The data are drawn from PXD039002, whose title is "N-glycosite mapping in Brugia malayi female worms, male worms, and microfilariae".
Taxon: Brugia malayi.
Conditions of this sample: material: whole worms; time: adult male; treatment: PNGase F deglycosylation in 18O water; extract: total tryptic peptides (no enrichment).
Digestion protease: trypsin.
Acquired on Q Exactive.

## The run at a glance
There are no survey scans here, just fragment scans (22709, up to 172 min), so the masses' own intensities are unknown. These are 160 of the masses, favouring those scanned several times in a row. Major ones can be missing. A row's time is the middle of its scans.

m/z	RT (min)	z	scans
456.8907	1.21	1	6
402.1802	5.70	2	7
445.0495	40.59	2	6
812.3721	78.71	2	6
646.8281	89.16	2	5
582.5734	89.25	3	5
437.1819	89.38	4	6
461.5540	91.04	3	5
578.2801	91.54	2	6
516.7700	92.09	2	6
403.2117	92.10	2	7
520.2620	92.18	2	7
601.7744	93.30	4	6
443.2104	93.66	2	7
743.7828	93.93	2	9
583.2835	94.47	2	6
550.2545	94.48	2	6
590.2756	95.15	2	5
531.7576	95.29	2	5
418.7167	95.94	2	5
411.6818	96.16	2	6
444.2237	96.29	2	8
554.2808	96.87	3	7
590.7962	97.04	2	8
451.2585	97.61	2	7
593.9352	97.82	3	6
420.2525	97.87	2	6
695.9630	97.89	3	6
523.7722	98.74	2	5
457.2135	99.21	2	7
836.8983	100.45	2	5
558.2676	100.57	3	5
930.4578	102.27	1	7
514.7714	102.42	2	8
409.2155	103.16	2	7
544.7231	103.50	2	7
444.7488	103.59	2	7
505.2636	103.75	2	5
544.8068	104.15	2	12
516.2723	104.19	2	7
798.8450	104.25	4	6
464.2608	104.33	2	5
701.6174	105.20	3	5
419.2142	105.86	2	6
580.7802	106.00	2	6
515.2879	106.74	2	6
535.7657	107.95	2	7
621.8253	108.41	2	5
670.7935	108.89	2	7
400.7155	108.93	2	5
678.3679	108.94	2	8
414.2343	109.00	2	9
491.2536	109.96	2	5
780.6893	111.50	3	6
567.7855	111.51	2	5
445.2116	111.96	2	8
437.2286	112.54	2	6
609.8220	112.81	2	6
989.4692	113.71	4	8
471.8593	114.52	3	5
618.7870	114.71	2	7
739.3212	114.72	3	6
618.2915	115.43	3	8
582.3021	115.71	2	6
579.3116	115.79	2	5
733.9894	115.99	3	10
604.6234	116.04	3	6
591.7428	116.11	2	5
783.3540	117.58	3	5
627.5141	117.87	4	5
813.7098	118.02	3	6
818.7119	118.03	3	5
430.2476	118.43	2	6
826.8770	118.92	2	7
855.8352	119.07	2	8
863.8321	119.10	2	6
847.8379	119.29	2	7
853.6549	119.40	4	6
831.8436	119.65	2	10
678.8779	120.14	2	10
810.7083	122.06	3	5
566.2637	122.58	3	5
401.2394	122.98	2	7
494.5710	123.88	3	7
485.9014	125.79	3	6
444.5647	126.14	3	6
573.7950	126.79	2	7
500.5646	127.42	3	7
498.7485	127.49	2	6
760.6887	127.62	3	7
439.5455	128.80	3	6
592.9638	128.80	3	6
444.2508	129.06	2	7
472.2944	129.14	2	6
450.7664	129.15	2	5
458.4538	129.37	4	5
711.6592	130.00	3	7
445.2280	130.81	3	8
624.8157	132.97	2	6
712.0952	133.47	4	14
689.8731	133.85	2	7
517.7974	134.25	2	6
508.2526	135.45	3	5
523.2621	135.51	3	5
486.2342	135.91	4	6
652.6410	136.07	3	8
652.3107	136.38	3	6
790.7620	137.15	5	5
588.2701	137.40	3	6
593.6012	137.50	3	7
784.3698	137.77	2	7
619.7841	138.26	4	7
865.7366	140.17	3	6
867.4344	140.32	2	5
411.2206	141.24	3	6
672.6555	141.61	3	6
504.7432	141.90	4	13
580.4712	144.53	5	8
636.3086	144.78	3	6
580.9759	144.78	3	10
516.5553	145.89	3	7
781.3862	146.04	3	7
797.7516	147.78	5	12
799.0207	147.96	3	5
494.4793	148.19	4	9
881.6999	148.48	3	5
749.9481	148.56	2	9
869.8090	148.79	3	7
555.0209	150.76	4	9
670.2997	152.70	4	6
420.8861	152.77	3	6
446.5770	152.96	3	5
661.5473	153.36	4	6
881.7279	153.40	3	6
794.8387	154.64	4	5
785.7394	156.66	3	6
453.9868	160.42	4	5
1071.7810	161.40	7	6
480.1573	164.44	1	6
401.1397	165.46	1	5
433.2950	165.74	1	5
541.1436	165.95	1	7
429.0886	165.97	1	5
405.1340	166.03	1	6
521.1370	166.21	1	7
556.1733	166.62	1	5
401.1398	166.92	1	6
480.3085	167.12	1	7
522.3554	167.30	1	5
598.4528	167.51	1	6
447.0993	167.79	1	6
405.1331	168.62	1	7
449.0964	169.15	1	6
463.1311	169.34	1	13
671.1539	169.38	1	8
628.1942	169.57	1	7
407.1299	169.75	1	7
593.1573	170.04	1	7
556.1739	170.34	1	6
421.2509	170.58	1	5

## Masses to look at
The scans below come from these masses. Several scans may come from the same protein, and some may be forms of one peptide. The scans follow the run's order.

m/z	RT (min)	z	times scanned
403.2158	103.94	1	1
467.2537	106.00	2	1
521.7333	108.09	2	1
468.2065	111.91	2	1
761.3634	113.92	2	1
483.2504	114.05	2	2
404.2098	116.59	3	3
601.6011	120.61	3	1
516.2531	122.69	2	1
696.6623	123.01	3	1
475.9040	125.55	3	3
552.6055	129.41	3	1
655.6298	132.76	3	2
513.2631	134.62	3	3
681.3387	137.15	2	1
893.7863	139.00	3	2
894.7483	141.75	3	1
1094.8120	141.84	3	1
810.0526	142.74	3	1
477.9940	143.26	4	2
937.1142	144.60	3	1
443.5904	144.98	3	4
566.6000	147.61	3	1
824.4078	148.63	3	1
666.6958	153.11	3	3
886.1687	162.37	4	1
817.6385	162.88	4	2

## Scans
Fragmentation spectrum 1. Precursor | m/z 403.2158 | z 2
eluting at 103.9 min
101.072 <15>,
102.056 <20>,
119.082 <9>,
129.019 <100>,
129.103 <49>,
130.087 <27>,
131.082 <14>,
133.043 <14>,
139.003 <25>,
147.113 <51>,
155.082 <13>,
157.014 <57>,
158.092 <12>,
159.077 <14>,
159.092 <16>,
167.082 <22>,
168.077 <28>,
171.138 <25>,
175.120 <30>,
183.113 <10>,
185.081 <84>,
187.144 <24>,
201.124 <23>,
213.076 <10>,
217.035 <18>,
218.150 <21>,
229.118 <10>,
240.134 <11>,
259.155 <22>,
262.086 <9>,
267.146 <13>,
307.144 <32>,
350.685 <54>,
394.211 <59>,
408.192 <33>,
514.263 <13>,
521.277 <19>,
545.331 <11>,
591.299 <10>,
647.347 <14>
Candidate sequences:
- QGVLTC[+57.0215]K (high)
Matched peaks: 147.113 = y1; 307.144 = y2; 408.192 = y3; 521.277 = y4; 129.103 = y1-H2O; 130.087 = y1-NH3; 168.077 = b2-H2O; 267.146 = b3-H2O; 101.072 = a1; 158.092 = a2; 394.211 = p-H2O^2+; 133.043 = imm C(cam)

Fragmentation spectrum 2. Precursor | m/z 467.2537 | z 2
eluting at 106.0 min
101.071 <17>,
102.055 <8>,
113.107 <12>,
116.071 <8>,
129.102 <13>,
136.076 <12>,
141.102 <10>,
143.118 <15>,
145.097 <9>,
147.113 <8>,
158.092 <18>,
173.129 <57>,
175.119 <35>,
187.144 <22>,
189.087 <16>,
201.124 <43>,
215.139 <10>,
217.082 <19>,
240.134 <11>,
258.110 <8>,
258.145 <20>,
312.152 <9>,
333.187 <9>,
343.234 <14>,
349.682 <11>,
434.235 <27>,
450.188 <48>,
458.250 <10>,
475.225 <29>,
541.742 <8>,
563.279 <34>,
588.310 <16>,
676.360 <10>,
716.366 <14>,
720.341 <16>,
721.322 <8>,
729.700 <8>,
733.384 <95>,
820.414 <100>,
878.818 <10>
Candidate sequences:
- ISGLETSAR (high)
Matched peaks: 175.119 = y1; 333.187 = y3; 434.235 = y4; 563.279 = y5; 676.360 = y6; 733.384 = y7; 820.414 = y8; 201.124 = b2; 258.145 = b3; 158.092 = y1-NH3; 240.134 = b3-H2O; 173.129 = a2; 458.250 = p-H2O^2+; 189.087 = internal TS; 102.055 = imm E

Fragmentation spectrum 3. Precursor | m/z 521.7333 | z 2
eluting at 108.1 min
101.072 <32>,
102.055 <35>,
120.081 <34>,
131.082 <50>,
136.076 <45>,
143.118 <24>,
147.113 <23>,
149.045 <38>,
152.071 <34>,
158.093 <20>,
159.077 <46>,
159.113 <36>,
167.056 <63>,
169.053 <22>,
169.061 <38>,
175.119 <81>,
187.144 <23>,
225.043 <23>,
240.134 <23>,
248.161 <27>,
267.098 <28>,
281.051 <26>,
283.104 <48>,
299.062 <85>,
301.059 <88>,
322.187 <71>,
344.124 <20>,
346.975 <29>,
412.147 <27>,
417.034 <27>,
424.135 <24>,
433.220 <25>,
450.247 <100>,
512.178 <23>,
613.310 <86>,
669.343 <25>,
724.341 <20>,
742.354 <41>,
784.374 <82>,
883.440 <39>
Candidate sequences:
- EGNEYQFR (high)
Matched peaks: 175.119 = y1; 322.187 = y2; 450.247 = y3; 613.310 = y4; 742.354 = y5; 158.093 = y1-NH3; 433.220 = y3-NH3; 724.341 = y5-H2O; 169.061 = b2-H2O; 283.104 = b3-H2O; 412.147 = b4-H2O; 102.055 = a1; 159.077 = a2; 101.072 = imm Q; 120.081 = imm F; 136.076 = imm Y

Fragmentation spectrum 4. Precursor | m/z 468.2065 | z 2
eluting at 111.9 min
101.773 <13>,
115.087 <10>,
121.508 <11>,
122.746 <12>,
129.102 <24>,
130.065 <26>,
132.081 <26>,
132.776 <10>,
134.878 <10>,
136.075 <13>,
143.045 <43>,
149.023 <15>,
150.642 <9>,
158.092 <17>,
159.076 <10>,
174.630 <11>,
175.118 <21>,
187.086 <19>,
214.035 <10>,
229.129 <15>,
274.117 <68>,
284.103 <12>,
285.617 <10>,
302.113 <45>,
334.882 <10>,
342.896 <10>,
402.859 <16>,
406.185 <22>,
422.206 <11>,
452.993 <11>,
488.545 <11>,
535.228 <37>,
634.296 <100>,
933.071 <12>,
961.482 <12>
Candidate sequences:
- DWVEC[+57.0215]AR (fairly high)
Matched peaks: 175.118 = y1; 406.185 = y3; 535.228 = y4; 634.296 = y5; 302.113 = b2; 158.092 = y1-NH3; 229.129 = y2-NH3; 284.103 = b2-H2O; 274.117 = a2

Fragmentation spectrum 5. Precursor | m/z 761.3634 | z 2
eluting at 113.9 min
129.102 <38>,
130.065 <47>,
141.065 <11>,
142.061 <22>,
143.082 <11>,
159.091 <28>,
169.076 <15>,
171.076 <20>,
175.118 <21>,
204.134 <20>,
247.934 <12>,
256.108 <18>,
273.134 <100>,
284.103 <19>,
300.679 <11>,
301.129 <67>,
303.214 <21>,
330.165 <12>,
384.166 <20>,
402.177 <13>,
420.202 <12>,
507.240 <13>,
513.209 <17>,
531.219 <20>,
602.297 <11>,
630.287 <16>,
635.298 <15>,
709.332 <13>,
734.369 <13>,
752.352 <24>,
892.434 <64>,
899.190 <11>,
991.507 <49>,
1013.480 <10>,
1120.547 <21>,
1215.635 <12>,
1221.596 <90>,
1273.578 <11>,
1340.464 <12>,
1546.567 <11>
Candidate sequences:
- NWTEVGTVQSSEGK (high)
Matched peaks: 204.134 = y2; 507.240 = y5; 635.298 = y6; 734.369 = y7; 892.434 = y9; 991.507 = y10; 1120.547 = y11; 1221.596 = y12; 301.129 = b2; 402.177 = b3; 531.219 = b4; 630.287 = b5; 129.102 = y1-H2O; 602.297 = y12-H2O^2+; 284.103 = b2-NH3; 384.166 = b3-H2O; 513.209 = b4-H2O; 273.134 = a2; 752.352 = p-H2O^2+; 330.165 = internal TEV; 159.091 = imm W

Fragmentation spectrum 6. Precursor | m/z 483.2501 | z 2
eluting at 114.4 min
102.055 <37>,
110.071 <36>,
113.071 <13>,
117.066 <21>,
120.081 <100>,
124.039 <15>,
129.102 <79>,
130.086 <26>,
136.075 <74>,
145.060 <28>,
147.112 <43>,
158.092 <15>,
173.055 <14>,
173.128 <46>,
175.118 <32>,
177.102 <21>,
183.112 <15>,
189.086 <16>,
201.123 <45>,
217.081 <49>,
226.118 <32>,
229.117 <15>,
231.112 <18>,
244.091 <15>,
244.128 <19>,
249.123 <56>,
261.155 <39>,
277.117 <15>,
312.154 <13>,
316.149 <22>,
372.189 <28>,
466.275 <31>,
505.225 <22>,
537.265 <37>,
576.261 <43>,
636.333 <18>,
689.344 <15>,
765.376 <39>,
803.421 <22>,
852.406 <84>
Candidate sequences:
- ISEVFENK (high)
Matched peaks: 147.112 = y1; 261.155 = y2; 537.265 = y4; 636.333 = y5; 765.376 = y6; 852.406 = y7; 201.123 = b2; 129.102 = y1-H2O; 130.086 = y1-NH3; 244.128 = y2-NH3; 372.189 = y3-H2O; 183.112 = b2-H2O; 312.154 = b3-H2O; 173.128 = a2; 189.086 = internal SE-CO; 217.081 = internal SE; 229.117 = internal EV; 244.091 = internal EN; 249.123 = internal FE-CO; 277.117 = internal FE; 316.149 = internal SEV; 505.225 = internal EVFE; 102.055 = imm E; 120.081 = imm F

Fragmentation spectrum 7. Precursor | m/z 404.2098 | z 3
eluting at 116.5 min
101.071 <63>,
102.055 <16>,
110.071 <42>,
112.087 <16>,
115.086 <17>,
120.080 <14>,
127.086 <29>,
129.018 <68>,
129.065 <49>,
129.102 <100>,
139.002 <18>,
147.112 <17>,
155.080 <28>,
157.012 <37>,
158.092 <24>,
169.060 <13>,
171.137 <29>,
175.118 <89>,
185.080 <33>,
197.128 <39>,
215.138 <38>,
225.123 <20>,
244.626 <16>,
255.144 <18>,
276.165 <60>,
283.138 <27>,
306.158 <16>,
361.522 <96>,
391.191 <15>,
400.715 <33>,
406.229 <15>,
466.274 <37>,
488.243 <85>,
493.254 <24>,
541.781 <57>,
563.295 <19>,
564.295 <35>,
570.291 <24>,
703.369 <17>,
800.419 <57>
Candidate sequences:
- AGPGQPSKPSER (high)
Matched peaks: 175.118 = y1; 391.191 = y3; 488.243 = y4; 244.626 = y4^2+; 703.369 = y6; 800.419 = y7; 400.715 = y7^2+; 493.254 = y9^2+; 541.781 = y10^2+; 361.522 = y10^3+; 570.291 = y11^2+; 129.065 = b2; 283.138 = b4; 158.092 = y1-NH3; 101.071 = a2; 255.144 = a4; 102.055 = imm E; 112.087 = imm R-NH3

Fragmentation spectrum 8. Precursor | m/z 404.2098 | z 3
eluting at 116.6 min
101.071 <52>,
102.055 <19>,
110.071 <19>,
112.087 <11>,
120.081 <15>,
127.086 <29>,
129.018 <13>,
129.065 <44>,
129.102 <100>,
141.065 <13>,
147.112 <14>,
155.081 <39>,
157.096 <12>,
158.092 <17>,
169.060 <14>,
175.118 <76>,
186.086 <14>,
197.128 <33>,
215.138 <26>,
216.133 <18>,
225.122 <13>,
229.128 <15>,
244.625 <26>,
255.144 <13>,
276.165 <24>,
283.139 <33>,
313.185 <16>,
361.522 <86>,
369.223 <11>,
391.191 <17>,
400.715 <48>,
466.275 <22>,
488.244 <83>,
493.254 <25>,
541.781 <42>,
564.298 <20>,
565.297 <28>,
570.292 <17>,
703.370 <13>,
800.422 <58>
The same precursor as scan 7 and at about the same time. Shared peaks include scan 7's y4^2+, y6, y7, y7^2+, y9^2+, y10^2+, y10^3+ and y11^2+.
Candidate sequences:
- AGPGQPSKPSER (high)
Matched peaks: 175.118 = y1; 391.191 = y3; 488.244 = y4; 244.625 = y4^2+; 703.370 = y6; 800.422 = y7; 400.715 = y7^2+; 493.254 = y9^2+; 541.781 = y10^2+; 361.522 = y10^3+; 570.292 = y11^2+; 129.065 = b2; 283.139 = b4; 158.092 = y1-NH3; 101.071 = a2; 255.144 = a4; 127.086 = internal GP-CO; 155.081 = internal GP; 186.086 = internal GQ; 216.133 = internal SK; 313.185 = internal PSK; 102.055 = imm E; 112.087 = imm R-NH3

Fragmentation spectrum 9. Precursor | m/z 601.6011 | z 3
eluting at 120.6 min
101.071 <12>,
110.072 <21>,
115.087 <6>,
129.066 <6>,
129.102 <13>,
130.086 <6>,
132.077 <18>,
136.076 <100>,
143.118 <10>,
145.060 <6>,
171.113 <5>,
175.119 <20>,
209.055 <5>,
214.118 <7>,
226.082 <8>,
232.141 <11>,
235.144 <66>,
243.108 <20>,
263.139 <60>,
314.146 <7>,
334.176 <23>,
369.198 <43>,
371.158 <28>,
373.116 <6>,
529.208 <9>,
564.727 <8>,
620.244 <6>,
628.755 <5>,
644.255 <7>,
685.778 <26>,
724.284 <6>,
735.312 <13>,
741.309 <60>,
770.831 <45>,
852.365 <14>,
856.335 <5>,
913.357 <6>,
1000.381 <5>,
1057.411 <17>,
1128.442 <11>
Candidate sequences:
- VYAVNQAGSGDPC[+57.0215]DHGR (high)
Matched peaks: 175.119 = y1; 232.141 = y2; 369.198 = y3; 644.255 = y5; 741.309 = y6; 371.158 = y6^2+; 856.335 = y7; 913.357 = y8; 1000.381 = y9; 1057.411 = y10; 529.208 = y10^2+; 1128.442 = y11; 564.727 = y11^2+; 628.755 = y12^2+; 685.778 = y13^2+; 735.312 = y14^2+; 770.831 = y15^2+; 852.365 = y16^2+; 263.139 = b2; 334.176 = b3; 724.284 = y6-NH3; 620.244 = y12-NH3^2+; 235.144 = a2; 129.066 = internal AG; 143.118 = internal AV-CO; 145.060 = internal GS; 171.113 = internal AV; 214.118 = internal VN; 243.108 = internal NQ; 314.146 = internal NQA; 373.116 = internal DPC[+57.0215]; 101.071 = imm Q; 110.072 = imm H; 136.076 = imm Y

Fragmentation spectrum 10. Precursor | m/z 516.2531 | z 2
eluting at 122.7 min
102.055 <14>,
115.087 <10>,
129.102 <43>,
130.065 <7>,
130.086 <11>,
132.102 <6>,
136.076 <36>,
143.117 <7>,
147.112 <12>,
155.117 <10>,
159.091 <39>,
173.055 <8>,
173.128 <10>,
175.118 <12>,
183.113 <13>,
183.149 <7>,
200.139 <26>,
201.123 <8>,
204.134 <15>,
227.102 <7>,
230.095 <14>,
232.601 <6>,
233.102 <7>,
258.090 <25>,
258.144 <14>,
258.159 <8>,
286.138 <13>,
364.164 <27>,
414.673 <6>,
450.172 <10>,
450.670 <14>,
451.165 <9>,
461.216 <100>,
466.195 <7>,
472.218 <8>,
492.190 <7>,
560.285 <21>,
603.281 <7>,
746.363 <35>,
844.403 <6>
Candidate sequences:
- DGIWVPC[+57.0215]GK (high)
Matched peaks: 147.112 = y1; 204.134 = y2; 364.164 = y3; 461.216 = y4; 560.285 = y5; 746.363 = y6; 173.055 = b2; 286.138 = b3; 472.218 = b4; 129.102 = y1-H2O; 130.086 = y1-NH3; 258.144 = a3; 230.095 = internal PC[+57.0215]-CO; 258.090 = internal PC[+57.0215]; 159.091 = imm W

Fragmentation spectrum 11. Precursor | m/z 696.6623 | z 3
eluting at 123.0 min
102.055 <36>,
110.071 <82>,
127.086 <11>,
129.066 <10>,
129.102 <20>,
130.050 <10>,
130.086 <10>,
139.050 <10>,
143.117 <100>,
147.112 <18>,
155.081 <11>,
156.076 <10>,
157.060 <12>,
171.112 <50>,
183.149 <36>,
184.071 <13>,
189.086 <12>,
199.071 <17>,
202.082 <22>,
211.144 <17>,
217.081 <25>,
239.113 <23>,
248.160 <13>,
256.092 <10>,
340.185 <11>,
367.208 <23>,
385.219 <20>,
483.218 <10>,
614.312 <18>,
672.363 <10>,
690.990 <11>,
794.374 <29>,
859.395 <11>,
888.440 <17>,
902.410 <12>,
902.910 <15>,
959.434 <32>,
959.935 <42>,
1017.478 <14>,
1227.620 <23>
Candidate sequences:
- AVNSEGSSEPLETDSSIHTK (high)
Matched peaks: 147.112 = y1; 248.160 = y2; 385.219 = y3; 672.363 = y6; 888.440 = y8; 1017.478 = y9; 1227.620 = y11; 614.312 = y11^2+; 794.374 = y15^2+; 902.410 = y17^2+; 959.434 = y18^2+; 171.112 = b2; 129.102 = y1-H2O; 130.086 = y1-NH3; 367.208 = y3-H2O; 483.218 = b5-H2O; 143.117 = a2; 690.990 = p-NH3^3+; 183.149 = internal PL-CO; 184.071 = internal NS-H2O; 189.086 = internal SE-CO; 199.071 = internal SE-H2O; 202.082 = internal NS; 211.144 = internal PL; 217.081 = internal SE; 239.113 = internal HT; 340.185 = internal EPL; 102.055 = imm E; 110.071 = imm H; 902.910 = y17^2+ isotope; 959.935 = y18^2+ isotope

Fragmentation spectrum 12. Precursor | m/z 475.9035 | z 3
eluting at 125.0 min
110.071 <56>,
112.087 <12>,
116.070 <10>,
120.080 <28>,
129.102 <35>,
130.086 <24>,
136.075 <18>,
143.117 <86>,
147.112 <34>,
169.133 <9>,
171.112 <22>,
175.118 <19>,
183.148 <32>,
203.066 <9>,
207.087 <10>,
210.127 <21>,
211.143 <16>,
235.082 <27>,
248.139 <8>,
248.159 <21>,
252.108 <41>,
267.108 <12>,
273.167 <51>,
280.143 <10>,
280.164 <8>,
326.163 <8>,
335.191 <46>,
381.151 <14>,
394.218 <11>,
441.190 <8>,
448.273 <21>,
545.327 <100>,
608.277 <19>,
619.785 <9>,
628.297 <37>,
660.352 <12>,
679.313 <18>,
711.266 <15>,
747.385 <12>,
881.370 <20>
Candidate sequences:
- AVNHEGASDPLSTK (high)
Matched peaks: 147.112 = y1; 248.159 = y2; 335.191 = y3; 448.273 = y4; 545.327 = y5; 273.167 = y5^2+; 660.352 = y6; 747.385 = y7; 628.297 = y12^2+; 171.112 = b2; 608.277 = b6; 679.313 = b7; 881.370 = b9; 441.190 = b9^2+; 129.102 = y1-H2O; 130.086 = y1-NH3; 116.070 = y2-NH3^2+; 619.785 = y12-NH3^2+; 143.117 = a2; 183.148 = internal PL-CO; 203.066 = internal SD; 211.143 = internal PL; 252.108 = internal NH; 267.108 = internal HE; 381.151 = internal NHE; 110.071 = imm H

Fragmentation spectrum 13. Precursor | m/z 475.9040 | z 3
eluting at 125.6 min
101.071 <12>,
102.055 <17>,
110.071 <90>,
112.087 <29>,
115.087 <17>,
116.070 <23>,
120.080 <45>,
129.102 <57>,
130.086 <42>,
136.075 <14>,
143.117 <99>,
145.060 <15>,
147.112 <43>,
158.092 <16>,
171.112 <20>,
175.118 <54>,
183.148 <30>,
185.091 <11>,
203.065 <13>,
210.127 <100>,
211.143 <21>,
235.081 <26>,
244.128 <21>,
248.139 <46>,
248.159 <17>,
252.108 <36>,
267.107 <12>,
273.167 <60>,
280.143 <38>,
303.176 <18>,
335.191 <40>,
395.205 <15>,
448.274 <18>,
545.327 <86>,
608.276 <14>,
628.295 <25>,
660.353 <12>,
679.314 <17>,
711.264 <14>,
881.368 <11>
Same precursor as scan 12. The peaks in common include that scan's y1, y2, y3, y4, y5, y5^2+, y6 and y12^2+.
Candidate sequences:
- AVNHEGASDPLSTK (high)
Matched peaks: 147.112 = y1; 248.159 = y2; 335.191 = y3; 448.274 = y4; 545.327 = y5; 273.167 = y5^2+; 660.353 = y6; 628.295 = y12^2+; 171.112 = b2; 608.276 = b6; 679.314 = b7; 881.368 = b9; 129.102 = y1-H2O; 130.086 = y1-NH3; 116.070 = y2-NH3^2+; 143.117 = a2; 183.148 = internal PL-CO; 203.065 = internal SD; 211.143 = internal PL; 252.108 = internal NH; 267.107 = internal HE; 102.055 = imm E; 110.071 = imm H

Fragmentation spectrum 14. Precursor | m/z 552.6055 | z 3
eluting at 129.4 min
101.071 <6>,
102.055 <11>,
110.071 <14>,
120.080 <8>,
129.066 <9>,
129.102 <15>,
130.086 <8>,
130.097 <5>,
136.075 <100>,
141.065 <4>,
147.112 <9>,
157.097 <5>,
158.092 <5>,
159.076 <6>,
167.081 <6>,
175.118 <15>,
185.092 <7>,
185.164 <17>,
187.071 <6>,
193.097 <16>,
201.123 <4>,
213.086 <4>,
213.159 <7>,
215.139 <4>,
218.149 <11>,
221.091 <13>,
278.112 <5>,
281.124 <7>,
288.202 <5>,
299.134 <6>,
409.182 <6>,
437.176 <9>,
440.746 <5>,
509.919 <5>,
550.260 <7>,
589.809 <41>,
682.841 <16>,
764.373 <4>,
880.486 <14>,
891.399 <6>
Candidate sequences:
- AGYGEPSNPSDHIIAK (fairly high)
Matched peaks: 147.112 = y1; 218.149 = y2; 880.486 = y8; 440.746 = y8^2+; 589.809 = y11^2+; 682.841 = y13^2+; 764.373 = y14^2+; 509.919 = y14^3+; 129.066 = b2; 129.102 = y1-H2O; 130.086 = y1-NH3; 201.123 = y2-NH3; 101.071 = a2; 157.097 = internal PS-CO; 159.076 = internal GE-CO; 167.081 = internal PS-H2O; 185.092 = internal PS; 187.071 = internal GE; 193.097 = internal GY-CO; 221.091 = internal GY; 278.112 = internal GYG; 281.124 = internal PSN-H2O; 299.134 = internal PSN; 437.176 = internal PSDH; 550.260 = internal PSDHI; 102.055 = imm E; 110.071 = imm H; 136.075 = imm Y

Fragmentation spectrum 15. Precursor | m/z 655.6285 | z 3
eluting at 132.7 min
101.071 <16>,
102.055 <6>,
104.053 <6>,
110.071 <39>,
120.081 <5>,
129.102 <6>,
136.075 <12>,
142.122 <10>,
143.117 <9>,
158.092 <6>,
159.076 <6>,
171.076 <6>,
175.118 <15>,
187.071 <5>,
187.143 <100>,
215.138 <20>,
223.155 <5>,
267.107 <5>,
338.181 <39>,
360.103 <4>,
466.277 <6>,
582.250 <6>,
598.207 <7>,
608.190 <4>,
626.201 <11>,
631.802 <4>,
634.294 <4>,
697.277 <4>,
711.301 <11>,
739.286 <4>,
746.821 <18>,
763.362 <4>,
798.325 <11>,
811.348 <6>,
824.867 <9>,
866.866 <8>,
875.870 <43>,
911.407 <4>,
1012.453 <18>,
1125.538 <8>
Candidate sequences:
- TIEDDEHITITDEDYR (high)
Matched peaks: 175.118 = y1; 338.181 = y2; 582.250 = y4; 697.277 = y5; 798.325 = y6; 911.407 = y7; 1012.453 = y8; 1125.538 = y9; 631.802 = y10^2+; 811.348 = y13^2+; 875.870 = y14^2+; 215.138 = b2; 158.092 = y1-NH3; 866.866 = y14-H2O^2+; 187.143 = a2; 267.107 = internal EH; 360.103 = internal EDD; 102.055 = imm E; 110.071 = imm H; 136.075 = imm Y

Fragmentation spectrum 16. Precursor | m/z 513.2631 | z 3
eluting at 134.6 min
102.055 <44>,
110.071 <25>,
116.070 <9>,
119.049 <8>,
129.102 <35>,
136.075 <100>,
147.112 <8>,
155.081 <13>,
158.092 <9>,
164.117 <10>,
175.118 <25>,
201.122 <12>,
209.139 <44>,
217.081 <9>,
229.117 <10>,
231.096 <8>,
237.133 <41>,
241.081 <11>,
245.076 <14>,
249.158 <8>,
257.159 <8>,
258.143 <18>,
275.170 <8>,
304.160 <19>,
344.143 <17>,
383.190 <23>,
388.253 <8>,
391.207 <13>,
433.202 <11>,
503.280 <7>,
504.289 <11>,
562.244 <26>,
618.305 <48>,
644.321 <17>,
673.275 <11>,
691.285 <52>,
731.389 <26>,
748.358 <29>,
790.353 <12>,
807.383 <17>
Candidate sequences:
- VKDTEAYIDDLQK (high)
Matched peaks: 147.112 = y1; 275.170 = y2; 388.253 = y3; 503.280 = y4; 618.305 = y5; 731.389 = y6; 644.321 = b6; 807.383 = b7; 129.102 = y1-H2O; 257.159 = y2-H2O; 258.143 = y2-NH3; 790.353 = b7-NH3; 344.143 = internal IDD; 102.055 = imm E; 136.075 = imm Y

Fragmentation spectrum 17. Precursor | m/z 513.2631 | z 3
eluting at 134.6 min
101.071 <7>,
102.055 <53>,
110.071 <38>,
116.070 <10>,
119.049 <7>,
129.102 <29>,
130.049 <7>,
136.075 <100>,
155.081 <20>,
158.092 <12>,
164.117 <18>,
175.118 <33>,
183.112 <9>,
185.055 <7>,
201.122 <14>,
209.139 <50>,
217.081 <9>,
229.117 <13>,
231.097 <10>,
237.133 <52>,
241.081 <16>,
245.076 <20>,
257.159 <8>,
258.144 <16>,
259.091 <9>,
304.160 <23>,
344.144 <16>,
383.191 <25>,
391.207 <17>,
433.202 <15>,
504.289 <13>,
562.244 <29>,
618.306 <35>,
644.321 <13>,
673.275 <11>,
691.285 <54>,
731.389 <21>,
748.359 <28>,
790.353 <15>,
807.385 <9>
The same precursor as scan 16 and at about the same time. Shared peaks include that scan's b6, b7, y5 and y6.
Candidate sequences:
- VKDTEAYIDDLQK (fairly high)
Matched peaks: 618.306 = y5; 731.389 = y6; 644.321 = b6; 807.385 = b7; 129.102 = y1-H2O; 257.159 = y2-H2O; 258.144 = y2-NH3; 790.353 = b7-NH3; 344.144 = internal IDD; 101.071 = imm Q; 102.055 = imm E; 136.075 = imm Y

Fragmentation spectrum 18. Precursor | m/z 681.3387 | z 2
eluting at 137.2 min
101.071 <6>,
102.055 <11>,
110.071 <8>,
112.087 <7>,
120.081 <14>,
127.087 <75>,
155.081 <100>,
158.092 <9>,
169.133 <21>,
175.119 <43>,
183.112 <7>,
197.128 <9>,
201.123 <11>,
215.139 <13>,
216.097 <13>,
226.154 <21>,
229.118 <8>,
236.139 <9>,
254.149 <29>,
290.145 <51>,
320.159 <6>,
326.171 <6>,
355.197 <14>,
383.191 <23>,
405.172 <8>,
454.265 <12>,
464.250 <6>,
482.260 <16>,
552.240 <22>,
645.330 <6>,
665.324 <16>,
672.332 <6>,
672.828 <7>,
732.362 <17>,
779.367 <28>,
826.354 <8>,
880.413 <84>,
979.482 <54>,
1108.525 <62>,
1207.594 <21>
Candidate sequences:
- GPVEVTNIFDDR (high)
Matched peaks: 175.119 = y1; 290.145 = y2; 405.172 = y3; 552.240 = y4; 665.324 = y5; 779.367 = y6; 880.413 = y7; 979.482 = y8; 1108.525 = y9; 1207.594 = y10; 155.081 = b2; 254.149 = b3; 383.191 = b4; 482.260 = b5; 158.092 = y1-NH3; 236.139 = b3-H2O; 464.250 = b5-H2O; 127.087 = a2; 226.154 = a3; 355.197 = a4; 454.265 = a5; 672.332 = p-H2O^2+; 672.828 = p-NH3^2+; 169.133 = internal PV-CO; 183.112 = internal VT-H2O; 197.128 = internal PV; 201.123 = internal VT; 216.097 = internal TN; 229.118 = internal VE; 326.171 = internal PVE; 102.055 = imm E; 112.087 = imm R-NH3; 120.081 = imm F

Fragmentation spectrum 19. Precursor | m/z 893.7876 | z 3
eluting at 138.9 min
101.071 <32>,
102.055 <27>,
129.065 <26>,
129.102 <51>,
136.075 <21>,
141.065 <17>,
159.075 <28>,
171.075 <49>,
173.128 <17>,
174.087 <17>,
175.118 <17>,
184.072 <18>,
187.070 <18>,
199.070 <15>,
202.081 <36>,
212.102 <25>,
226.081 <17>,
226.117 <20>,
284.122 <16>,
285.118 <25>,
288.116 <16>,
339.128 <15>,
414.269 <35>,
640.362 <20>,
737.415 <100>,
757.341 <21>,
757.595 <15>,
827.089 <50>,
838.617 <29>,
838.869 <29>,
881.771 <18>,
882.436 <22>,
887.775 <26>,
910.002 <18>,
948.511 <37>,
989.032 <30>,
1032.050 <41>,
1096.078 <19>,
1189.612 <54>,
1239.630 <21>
Candidate sequences:
- NSTGEQSGTAELTVLDKPNPPEGPLK (fairly high)
Matched peaks: 414.269 = y4; 640.362 = y6; 737.415 = y7; 948.511 = y9; 1032.050 = y20^2+; 1096.078 = y21^2+; 1239.630 = y24^2+; 202.081 = b2; 129.102 = y1-H2O; 184.072 = b2-H2O; 285.118 = b3-H2O; 174.087 = a2; 887.775 = p-H2O^3+; 284.122 = internal PEG; 288.116 = internal TGE; 101.071 = imm Q; 102.055 = imm E

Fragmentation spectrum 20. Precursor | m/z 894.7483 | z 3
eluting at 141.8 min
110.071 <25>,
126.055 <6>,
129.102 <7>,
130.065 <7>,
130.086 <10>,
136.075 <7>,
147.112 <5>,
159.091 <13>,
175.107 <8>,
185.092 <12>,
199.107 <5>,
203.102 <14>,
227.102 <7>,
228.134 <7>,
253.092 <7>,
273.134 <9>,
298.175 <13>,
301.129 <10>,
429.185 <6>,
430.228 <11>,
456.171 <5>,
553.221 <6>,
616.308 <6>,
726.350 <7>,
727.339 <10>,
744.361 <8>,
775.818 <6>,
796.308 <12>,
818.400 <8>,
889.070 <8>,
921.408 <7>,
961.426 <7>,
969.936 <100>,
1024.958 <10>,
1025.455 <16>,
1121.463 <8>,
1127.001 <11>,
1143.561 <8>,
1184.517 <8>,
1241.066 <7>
Candidate sequences:
- TTLNWQPPENDGGEPIDHYELEK (fairly high)
Matched peaks: 147.112 = y1; 818.400 = y6; 1143.561 = y9; 921.408 = y16^2+; 969.936 = y17^2+; 1127.001 = y19^2+; 203.102 = b2; 430.228 = b4; 616.308 = b5; 744.361 = b6; 129.102 = y1-H2O; 130.086 = y1-NH3; 130.065 = y2-NH3^2+; 961.426 = y17-NH3^2+; 1024.958 = y18-H2O^2+; 1025.455 = y18-NH3^2+; 185.092 = b2-H2O; 298.175 = b3-H2O; 726.350 = b6-H2O; 727.339 = b6-NH3; 175.107 = a2; 889.070 = p-NH3^3+; 199.107 = internal PE-CO; 227.102 = internal PE; 228.134 = internal LN; 253.092 = internal DH; 273.134 = internal NW-CO; 301.129 = internal NW; 429.185 = internal NWQ; 456.171 = internal PEND; 553.221 = internal PPEND; 110.071 = imm H; 136.075 = imm Y; 159.091 = imm W

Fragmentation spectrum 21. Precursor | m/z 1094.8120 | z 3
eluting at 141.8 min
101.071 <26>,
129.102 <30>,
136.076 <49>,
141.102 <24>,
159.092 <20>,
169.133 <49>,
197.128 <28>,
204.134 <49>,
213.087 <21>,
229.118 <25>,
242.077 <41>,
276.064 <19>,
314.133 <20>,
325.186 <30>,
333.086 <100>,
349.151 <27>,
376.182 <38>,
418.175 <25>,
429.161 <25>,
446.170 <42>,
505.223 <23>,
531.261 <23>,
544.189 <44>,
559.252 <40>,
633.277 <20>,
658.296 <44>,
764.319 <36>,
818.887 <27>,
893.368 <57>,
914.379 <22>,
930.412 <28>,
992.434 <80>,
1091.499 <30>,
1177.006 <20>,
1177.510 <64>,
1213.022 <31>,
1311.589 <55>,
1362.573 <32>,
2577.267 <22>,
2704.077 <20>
Candidate sequences:
- GC[+57.0215]DLIWNAPDTDDSSPVQGYVVEMQEGDGK (fairly high)
Matched peaks: 204.134 = y2; 376.182 = y4; 505.223 = y5; 633.277 = y6; 764.319 = y7; 893.368 = y8; 992.434 = y9; 1091.499 = y10; 1311.589 = y12; 1177.006 = y22^2+; 1362.573 = y25^2+; 333.086 = b3; 446.170 = b4; 559.252 = b5; 930.412 = b8; 129.102 = y1-H2O; 418.175 = a4; 531.261 = a5; 169.133 = internal PV-CO; 197.128 = internal PV; 213.087 = internal PD; 229.118 = internal DL; 276.064 = internal C[+57.0215]D; 314.133 = internal PDT; 325.186 = internal PVQ; 349.151 = internal QGY; 429.161 = internal PDTD; 544.189 = internal PDTDD; 101.071 = imm Q; 136.076 = imm Y; 159.092 = imm W

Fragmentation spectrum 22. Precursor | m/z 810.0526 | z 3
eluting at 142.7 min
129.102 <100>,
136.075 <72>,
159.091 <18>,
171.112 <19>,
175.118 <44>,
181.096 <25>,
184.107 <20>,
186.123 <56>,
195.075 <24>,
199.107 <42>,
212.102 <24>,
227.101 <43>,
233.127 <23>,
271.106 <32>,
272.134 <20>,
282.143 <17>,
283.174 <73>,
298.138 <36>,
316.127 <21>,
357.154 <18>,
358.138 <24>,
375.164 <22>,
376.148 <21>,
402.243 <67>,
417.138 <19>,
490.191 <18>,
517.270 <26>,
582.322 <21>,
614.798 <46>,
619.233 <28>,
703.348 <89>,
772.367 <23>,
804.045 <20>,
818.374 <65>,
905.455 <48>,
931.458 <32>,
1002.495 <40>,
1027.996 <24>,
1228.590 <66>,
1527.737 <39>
Candidate sequences:
- NPYDEPGKPTTPEAIDWDINR (high)
Matched peaks: 175.118 = y1; 402.243 = y3; 517.270 = y4; 703.348 = y5; 818.374 = y6; 931.458 = y7; 1002.495 = y8; 1228.590 = y10; 614.798 = y10^2+; 1527.737 = y13; 905.455 = y16^2+; 212.102 = b2; 375.164 = b3; 490.191 = b4; 619.233 = b5; 272.134 = y2-NH3; 195.075 = b2-NH3; 357.154 = b3-H2O; 358.138 = b3-NH3; 184.107 = a2; 804.045 = p-H2O^3+; 171.112 = internal PT-CO; 181.096 = internal PT-H2O; 186.123 = internal GK; 199.107 = internal PT; 227.101 = internal EP; 283.174 = internal PGK; 298.138 = internal PEA; 376.148 = internal PYD; 417.138 = internal DWD; 582.322 = internal PGKPTT; 136.075 = imm Y; 159.091 = imm W

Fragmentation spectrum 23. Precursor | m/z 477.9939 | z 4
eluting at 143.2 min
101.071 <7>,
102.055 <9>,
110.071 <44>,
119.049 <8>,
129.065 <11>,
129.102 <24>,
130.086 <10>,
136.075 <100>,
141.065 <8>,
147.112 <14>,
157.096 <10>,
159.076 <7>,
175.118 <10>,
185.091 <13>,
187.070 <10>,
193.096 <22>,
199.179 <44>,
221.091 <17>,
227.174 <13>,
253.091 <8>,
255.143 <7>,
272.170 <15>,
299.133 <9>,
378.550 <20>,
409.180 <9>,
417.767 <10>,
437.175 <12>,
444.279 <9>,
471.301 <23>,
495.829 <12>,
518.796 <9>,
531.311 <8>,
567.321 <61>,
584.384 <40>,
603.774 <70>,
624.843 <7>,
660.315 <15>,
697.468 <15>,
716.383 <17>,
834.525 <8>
Compared with scan 14, the neutral mass is about 253.15 Da heavier. Recurring here: that scan's b2. Moved by the same mass, divided by the ion's charge: scan 14's y2 to 471.301 (y4 here), y8^2+ to 567.321 (y10^2+ here), y11^2+ to 716.383 (y13^2+ here).
Candidate sequences:
- AGYGEPSNPSDHIIAKPR (high)
Matched peaks: 175.118 = y1; 272.170 = y2; 471.301 = y4; 584.384 = y5; 697.468 = y6; 834.525 = y7; 417.767 = y7^2+; 518.796 = y9^2+; 567.321 = y10^2+; 378.550 = y10^3+; 716.383 = y13^2+; 129.065 = b2; 255.143 = y2-NH3; 101.071 = a2; 157.096 = internal PS-CO; 159.076 = internal GE-CO; 185.091 = internal PS; 187.070 = internal GE; 193.096 = internal GY-CO; 199.179 = internal II-CO; 221.091 = internal GY; 227.174 = internal II; 253.091 = internal DH; 299.133 = internal PSN; 437.175 = internal PSDH; 102.055 = imm E; 110.071 = imm H; 136.075 = imm Y

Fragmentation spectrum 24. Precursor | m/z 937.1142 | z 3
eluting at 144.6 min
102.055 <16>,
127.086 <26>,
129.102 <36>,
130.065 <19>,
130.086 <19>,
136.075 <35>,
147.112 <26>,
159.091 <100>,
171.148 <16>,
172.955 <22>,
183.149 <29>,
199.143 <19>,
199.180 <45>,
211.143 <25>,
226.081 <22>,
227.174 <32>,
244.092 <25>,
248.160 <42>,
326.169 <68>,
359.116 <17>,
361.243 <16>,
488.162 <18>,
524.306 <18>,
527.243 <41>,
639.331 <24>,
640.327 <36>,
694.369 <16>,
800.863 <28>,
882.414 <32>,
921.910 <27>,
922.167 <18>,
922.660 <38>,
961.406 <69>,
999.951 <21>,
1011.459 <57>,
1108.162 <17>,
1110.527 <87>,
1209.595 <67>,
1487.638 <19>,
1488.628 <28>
Candidate sequences:
- IIWSC[+57.0215]DGEPLDSNIVVENEDYITK (high)
Matched peaks: 147.112 = y1; 248.160 = y2; 361.243 = y3; 524.306 = y4; 639.331 = y5; 882.414 = y7; 1011.459 = y8; 1110.527 = y9; 1209.595 = y10; 227.174 = b2; 961.406 = b8; 1487.638 = b13; 129.102 = y1-H2O; 130.086 = y1-NH3; 199.180 = a2; 171.148 = internal VV-CO; 183.149 = internal PL-CO; 199.143 = internal VV; 211.143 = internal PL; 226.081 = internal EN-H2O; 244.092 = internal EN; 326.169 = internal PLD; 359.116 = internal NED; 488.162 = internal ENED; 527.243 = internal PLDSN; 640.327 = internal PLDSNI; 102.055 = imm E; 136.075 = imm Y; 159.091 = imm W

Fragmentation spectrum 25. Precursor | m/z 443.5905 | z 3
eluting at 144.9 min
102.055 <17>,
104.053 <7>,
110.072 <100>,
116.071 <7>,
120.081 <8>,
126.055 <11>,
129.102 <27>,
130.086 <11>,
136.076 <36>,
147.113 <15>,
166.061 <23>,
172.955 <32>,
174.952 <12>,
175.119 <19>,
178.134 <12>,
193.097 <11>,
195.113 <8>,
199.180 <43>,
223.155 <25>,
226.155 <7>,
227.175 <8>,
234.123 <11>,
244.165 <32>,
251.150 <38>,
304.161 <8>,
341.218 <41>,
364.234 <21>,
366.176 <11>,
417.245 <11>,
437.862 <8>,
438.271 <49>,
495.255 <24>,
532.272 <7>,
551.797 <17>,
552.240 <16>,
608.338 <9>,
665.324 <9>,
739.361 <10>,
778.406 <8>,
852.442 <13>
Candidate sequences:
- LIIHIDGEPPPK (high)
Matched peaks: 147.113 = y1; 244.165 = y2; 341.218 = y3; 438.271 = y4; 739.361 = y7; 852.442 = y8; 495.255 = y9^2+; 551.797 = y10^2+; 608.338 = y11^2+; 227.175 = b2; 129.102 = y1-H2O; 130.086 = y1-NH3; 226.155 = y2-H2O; 304.161 = y6-NH3^2+; 199.180 = a2; 195.113 = internal PP; 223.155 = internal IH-CO; 251.150 = internal IH; 364.234 = internal IIH; 366.176 = internal HID; 102.055 = imm E; 110.072 = imm H

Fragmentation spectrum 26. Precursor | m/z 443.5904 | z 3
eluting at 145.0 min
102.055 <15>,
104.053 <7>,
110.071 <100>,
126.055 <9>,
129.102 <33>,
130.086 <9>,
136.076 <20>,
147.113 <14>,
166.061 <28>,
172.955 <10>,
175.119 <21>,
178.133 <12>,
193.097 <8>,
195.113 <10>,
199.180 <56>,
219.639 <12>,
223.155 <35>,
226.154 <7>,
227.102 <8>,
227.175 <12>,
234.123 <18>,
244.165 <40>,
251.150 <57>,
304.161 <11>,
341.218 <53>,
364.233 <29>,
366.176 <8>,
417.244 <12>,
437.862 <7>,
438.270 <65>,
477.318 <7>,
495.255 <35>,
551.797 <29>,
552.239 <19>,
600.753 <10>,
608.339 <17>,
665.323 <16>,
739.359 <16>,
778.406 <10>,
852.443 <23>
The same precursor as scan 25 and at about the same time. Shared peaks include scan 25's y2, y3, y4, y7, y8, y9^2+, y10^2+ and y11^2+.
Candidate sequences:
- LIIHIDGEPPPK (high)
Matched peaks: 147.113 = y1; 244.165 = y2; 341.218 = y3; 438.270 = y4; 219.639 = y4^2+; 739.359 = y7; 852.443 = y8; 495.255 = y9^2+; 551.797 = y10^2+; 608.339 = y11^2+; 227.175 = b2; 477.318 = b4; 129.102 = y1-H2O; 130.086 = y1-NH3; 226.154 = y2-H2O; 304.161 = y6-NH3^2+; 199.180 = a2; 195.113 = internal PP; 223.155 = internal IH-CO; 227.102 = internal EP; 251.150 = internal IH; 364.233 = internal IIH; 366.176 = internal HID; 102.055 = imm E; 110.071 = imm H

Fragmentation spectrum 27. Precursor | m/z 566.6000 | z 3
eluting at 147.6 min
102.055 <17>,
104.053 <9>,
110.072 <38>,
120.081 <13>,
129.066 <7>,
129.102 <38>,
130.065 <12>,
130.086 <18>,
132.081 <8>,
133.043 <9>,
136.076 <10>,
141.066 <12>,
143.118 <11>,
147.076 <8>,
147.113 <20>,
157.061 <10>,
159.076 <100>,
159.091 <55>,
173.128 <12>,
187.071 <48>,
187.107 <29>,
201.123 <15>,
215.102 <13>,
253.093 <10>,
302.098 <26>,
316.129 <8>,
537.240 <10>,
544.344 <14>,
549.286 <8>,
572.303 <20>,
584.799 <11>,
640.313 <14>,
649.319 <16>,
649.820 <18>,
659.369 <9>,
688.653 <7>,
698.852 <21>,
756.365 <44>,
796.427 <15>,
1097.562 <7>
Candidate sequences:
- DADVEWWHDGVQIK (high)
Matched peaks: 147.113 = y1; 544.344 = y5; 659.369 = y6; 796.427 = y7; 584.799 = y9^2+; 649.319 = y10^2+; 698.852 = y11^2+; 756.365 = y12^2+; 187.071 = b2; 302.098 = b3; 129.102 = y1-H2O; 130.086 = y1-NH3; 640.313 = y10-H2O^2+; 159.076 = a2; 187.107 = internal DV-CO; 215.102 = internal DV; 253.093 = internal HD; 316.129 = internal EW; 102.055 = imm E; 110.072 = imm H; 159.091 = imm W; 649.820 = y10^2+ isotope

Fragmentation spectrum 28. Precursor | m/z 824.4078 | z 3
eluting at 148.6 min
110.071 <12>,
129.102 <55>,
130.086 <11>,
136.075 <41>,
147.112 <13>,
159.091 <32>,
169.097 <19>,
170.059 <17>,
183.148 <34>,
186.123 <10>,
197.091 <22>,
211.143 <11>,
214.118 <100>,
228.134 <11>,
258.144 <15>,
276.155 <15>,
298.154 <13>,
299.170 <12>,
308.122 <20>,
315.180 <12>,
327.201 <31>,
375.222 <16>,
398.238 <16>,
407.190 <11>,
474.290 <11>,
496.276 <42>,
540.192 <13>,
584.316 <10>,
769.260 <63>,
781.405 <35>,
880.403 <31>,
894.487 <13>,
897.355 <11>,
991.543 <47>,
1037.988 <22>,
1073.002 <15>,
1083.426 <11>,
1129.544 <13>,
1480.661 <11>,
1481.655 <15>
Candidate sequences:
- VNLAWKPPDDDGGDPISGYVVEK (high)
Matched peaks: 147.112 = y1; 276.155 = y2; 375.222 = y3; 474.290 = y4; 781.405 = y7; 894.487 = y8; 991.543 = y9; 496.276 = y9^2+; 880.403 = y17^2+; 1073.002 = y20^2+; 1129.544 = y21^2+; 214.118 = b2; 327.201 = b3; 398.238 = b4; 584.316 = b5; 1480.661 = b14; 129.102 = y1-H2O; 130.086 = y1-NH3; 258.144 = y2-H2O; 197.091 = b2-NH3; 186.123 = a2; 183.148 = internal PI-CO; 211.143 = internal PI; 228.134 = internal NL; 299.170 = internal NLA; 308.122 = internal SGY; 315.180 = internal WK; 407.190 = internal SGYV; 540.192 = internal PPDDD; 136.075 = imm Y; 159.091 = imm W; 1481.655 = b14 isotope

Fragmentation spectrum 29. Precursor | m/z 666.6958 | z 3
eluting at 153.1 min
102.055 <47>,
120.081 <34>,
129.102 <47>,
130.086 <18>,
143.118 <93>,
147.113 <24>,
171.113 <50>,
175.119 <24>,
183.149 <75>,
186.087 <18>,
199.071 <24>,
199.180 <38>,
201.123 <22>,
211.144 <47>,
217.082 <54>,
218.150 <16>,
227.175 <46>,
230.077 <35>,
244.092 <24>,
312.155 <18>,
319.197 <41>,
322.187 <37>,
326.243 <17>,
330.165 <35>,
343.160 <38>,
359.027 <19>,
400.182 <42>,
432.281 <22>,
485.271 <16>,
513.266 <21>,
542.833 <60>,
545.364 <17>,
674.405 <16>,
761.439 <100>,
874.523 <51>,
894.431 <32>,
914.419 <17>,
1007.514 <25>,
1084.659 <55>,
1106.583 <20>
Candidate sequences:
- AVNDIGQSEPLISEIITAK (high)
Matched peaks: 147.113 = y1; 218.150 = y2; 319.197 = y3; 432.281 = y4; 545.364 = y5; 674.405 = y6; 761.439 = y7; 874.523 = y8; 1084.659 = y10; 542.833 = y10^2+; 171.113 = b2; 400.182 = b4; 513.266 = b5; 914.419 = b9; 129.102 = y1-H2O; 130.086 = y1-NH3; 201.123 = y2-NH3; 143.118 = a2; 485.271 = a5; 183.149 = internal PL-CO; 186.087 = internal GQ; 199.071 = internal SE-H2O; 211.144 = internal PL; 217.082 = internal SE; 230.077 = internal ND; 312.155 = internal ISE-H2O; 330.165 = internal ISE; 343.160 = internal NDI; 102.055 = imm E
Probable co-eluting peptide: LLVISEAGLDFR [z=2] - 175.119 = y1; 227.175 = b2; 322.187 = y2; 326.243 = b3; 894.431 = y8; 1007.514 = y9; 1106.583 = y10

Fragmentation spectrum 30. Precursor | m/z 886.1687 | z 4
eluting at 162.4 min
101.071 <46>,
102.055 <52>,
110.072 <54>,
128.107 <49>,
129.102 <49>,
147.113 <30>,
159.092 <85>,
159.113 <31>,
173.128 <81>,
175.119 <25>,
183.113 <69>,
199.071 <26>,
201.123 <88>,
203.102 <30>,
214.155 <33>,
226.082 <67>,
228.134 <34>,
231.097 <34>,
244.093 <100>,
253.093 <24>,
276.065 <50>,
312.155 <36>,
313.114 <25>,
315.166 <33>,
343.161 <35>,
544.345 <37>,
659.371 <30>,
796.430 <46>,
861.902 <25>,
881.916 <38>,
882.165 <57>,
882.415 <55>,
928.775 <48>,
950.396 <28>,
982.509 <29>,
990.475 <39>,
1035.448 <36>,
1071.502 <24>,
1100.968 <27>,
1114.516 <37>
Relative to scan 27, this peptide measures about 1843.87 Da heavier. Shared peaks include that scan's y1, y5, y6 and y7.
Candidate sequences:
- VTENESVQLVC[+57.0215]DLNDKDADVEWWHDGVQIK (fairly high)
Matched peaks: 147.113 = y1; 544.345 = y5; 659.371 = y6; 796.430 = y7; 982.509 = y8; 990.475 = y25^3+; 1071.502 = y27^3+; 1114.516 = y28^3+; 201.123 = b2; 129.102 = y1-H2O; 183.113 = b2-H2O; 312.155 = b3-H2O; 173.128 = a2; 881.916 = p-NH3^4+; 203.102 = internal TE-CO; 226.082 = internal EN-H2O; 228.134 = internal VQ; 231.097 = internal TE; 244.093 = internal EN; 253.093 = internal HD; 276.065 = internal C[+57.0215]D; 315.166 = internal SVQ; 343.161 = internal DLN; 101.071 = imm Q; 102.055 = imm E; 110.072 = imm H; 159.092 = imm W; 882.165 = p-NH3^4+ isotope; 882.415 = p-NH3^4+ 2nd isotope

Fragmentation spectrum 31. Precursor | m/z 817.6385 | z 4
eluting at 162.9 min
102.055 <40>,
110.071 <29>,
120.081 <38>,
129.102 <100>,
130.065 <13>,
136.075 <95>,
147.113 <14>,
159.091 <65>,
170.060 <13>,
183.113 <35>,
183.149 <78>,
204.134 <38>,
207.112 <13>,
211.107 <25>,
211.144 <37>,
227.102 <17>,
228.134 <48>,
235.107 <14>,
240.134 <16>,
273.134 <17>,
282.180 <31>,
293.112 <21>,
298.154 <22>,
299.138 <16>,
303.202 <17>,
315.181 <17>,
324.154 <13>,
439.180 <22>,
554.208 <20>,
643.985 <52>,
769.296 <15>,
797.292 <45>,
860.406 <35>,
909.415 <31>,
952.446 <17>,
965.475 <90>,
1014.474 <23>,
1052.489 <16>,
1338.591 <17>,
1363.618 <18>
Candidate sequences:
- LNWKPPEDDGGEPIAYYEIEKFDEEVGK (fairly high)
Matched peaks: 147.113 = y1; 204.134 = y2; 303.202 = y3; 860.406 = y14^2+; 965.475 = y16^2+; 643.985 = y16^3+; 1363.618 = y24^2+; 909.415 = y24^3+; 228.134 = b2; 1338.591 = b12; 129.102 = y1-H2O; 211.107 = b2-NH3; 183.149 = internal PI-CO; 207.112 = internal AY-CO; 211.144 = internal PI; 227.102 = internal PE; 235.107 = internal AY; 282.180 = internal PIA; 293.112 = internal YE; 315.181 = internal WK; 324.154 = internal PPE; 439.180 = internal PPED; 554.208 = internal PPEDD; 102.055 = imm E; 120.081 = imm F; 136.075 = imm Y; 159.091 = imm W

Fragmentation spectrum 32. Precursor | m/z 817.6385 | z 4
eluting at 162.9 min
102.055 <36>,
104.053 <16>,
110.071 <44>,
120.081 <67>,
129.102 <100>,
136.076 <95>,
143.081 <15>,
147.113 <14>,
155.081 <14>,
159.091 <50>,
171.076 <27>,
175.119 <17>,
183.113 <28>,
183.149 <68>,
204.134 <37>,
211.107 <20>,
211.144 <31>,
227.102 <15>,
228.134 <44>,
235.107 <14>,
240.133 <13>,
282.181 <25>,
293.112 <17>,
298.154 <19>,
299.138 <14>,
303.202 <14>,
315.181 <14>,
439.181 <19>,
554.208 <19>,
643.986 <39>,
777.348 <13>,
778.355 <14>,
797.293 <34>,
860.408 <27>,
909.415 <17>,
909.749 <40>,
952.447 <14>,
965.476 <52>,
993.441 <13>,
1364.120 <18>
Same precursor as scan 31 and at about the same time. Recurring here: scan 31's b2, y1, y2, y3, y14^2+, y16^2+, y16^3+ and y24^3+.
Candidate sequences:
- LNWKPPEDDGGEPIAYYEIEKFDEEVGK (fairly high)
Matched peaks: 147.113 = y1; 204.134 = y2; 303.202 = y3; 860.408 = y14^2+; 965.476 = y16^2+; 643.986 = y16^3+; 909.415 = y24^3+; 228.134 = b2; 129.102 = y1-H2O; 211.107 = b2-NH3; 183.149 = internal PI-CO; 211.144 = internal PI; 227.102 = internal PE; 235.107 = internal AY; 282.181 = internal PIA; 293.112 = internal YE; 315.181 = internal WK; 439.181 = internal PPED; 554.208 = internal PPEDD; 102.055 = imm E; 120.081 = imm F; 136.076 = imm Y; 159.091 = imm W; 909.749 = y24^3+ isotope

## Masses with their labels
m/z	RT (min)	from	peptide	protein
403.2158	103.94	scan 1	QGVLTC[+57.0215]K	bma-unc-22
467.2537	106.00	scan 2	ISGLETSAR	bma-unc-22
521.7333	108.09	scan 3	EGNEYQFR	bma-unc-22
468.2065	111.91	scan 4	DWVEC[+57.0215]AR	bma-unc-22
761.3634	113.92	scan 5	NWTEVGTVQSSEGK	bma-unc-22
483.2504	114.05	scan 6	ISEVFENK	bma-unc-22
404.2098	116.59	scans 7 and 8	AGPGQPSKPSER	bma-unc-22
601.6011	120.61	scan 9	VYAVNQAGSGDPC[+57.0215]DHGR	bma-unc-22
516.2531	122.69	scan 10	DGIWVPC[+57.0215]GK	bma-unc-22
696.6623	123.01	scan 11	AVNSEGSSEPLETDSSIHTK	bma-unc-22
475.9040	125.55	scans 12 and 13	AVNHEGASDPLSTK	bma-unc-22
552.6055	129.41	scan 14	AGYGEPSNPSDHIIAK	bma-unc-22
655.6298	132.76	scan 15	TIEDDEHITITDEDYR	bma-unc-22
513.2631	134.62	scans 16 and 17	VKDTEAYIDDLQK	bma-unc-22
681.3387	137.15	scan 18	GPVEVTNIFDDR	bma-unc-22
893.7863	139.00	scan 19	NSTGEQSGTAELTVLDKPNPPEGPLK	bma-unc-22
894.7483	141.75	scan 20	TTLNWQPPENDGGEPIDHYELEK	bma-unc-22
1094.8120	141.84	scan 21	GC[+57.0215]DLIWNAPDTDDSSPVQGYVVEMQEGDGK	bma-unc-22
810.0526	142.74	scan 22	NPYDEPGKPTTPEAIDWDINR	bma-unc-22
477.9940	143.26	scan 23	AGYGEPSNPSDHIIAKPR	bma-unc-22
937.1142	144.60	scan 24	IIWSC[+57.0215]DGEPLDSNIVVENEDYITK	bma-unc-22
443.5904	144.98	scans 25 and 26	LIIHIDGEPPPK	bma-unc-22
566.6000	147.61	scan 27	DADVEWWHDGVQIK	bma-unc-22
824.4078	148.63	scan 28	VNLAWKPPDDDGGDPISGYVVEK	bma-unc-22
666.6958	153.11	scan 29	AVNDIGQSEPLISEIITAK	bma-unc-22
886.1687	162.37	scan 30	VTENESVQLVC[+57.0215]DLNDKDADVEWWHDGVQIK	bma-unc-22
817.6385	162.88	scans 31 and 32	LNWKPPEDDGGEPIAYYEIEKFDEEVGK	bma-unc-22

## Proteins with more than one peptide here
- Scans 1, 2, 3, 4, 5, 6, 7, 8, 9, 10, 11, 12, 13, 14, 15, 16, 17, 18, 19, 20, 21, 22, 23, 24, 25, 26, 27, 28, 29, 30, 31 and 32: 27 peptides of non-specific serine/threonine protein kinase (bma-unc-22, A0A0K0JSP5). These scans cover residues 835-841, 922-951, 1209-1238, 1267-1285, 1336-1349, 1369-1385, 1657-1664, 1671-1682, 1770-1803, 1806-1833, 1840-1852, 1862-1875, 1882-1925, 1932-1938, 2028-2043, 2233-2241, 2261-2278, 2302-2337, 2379-2413, 2418-2426 and 2449-2468 of its 6796 residues.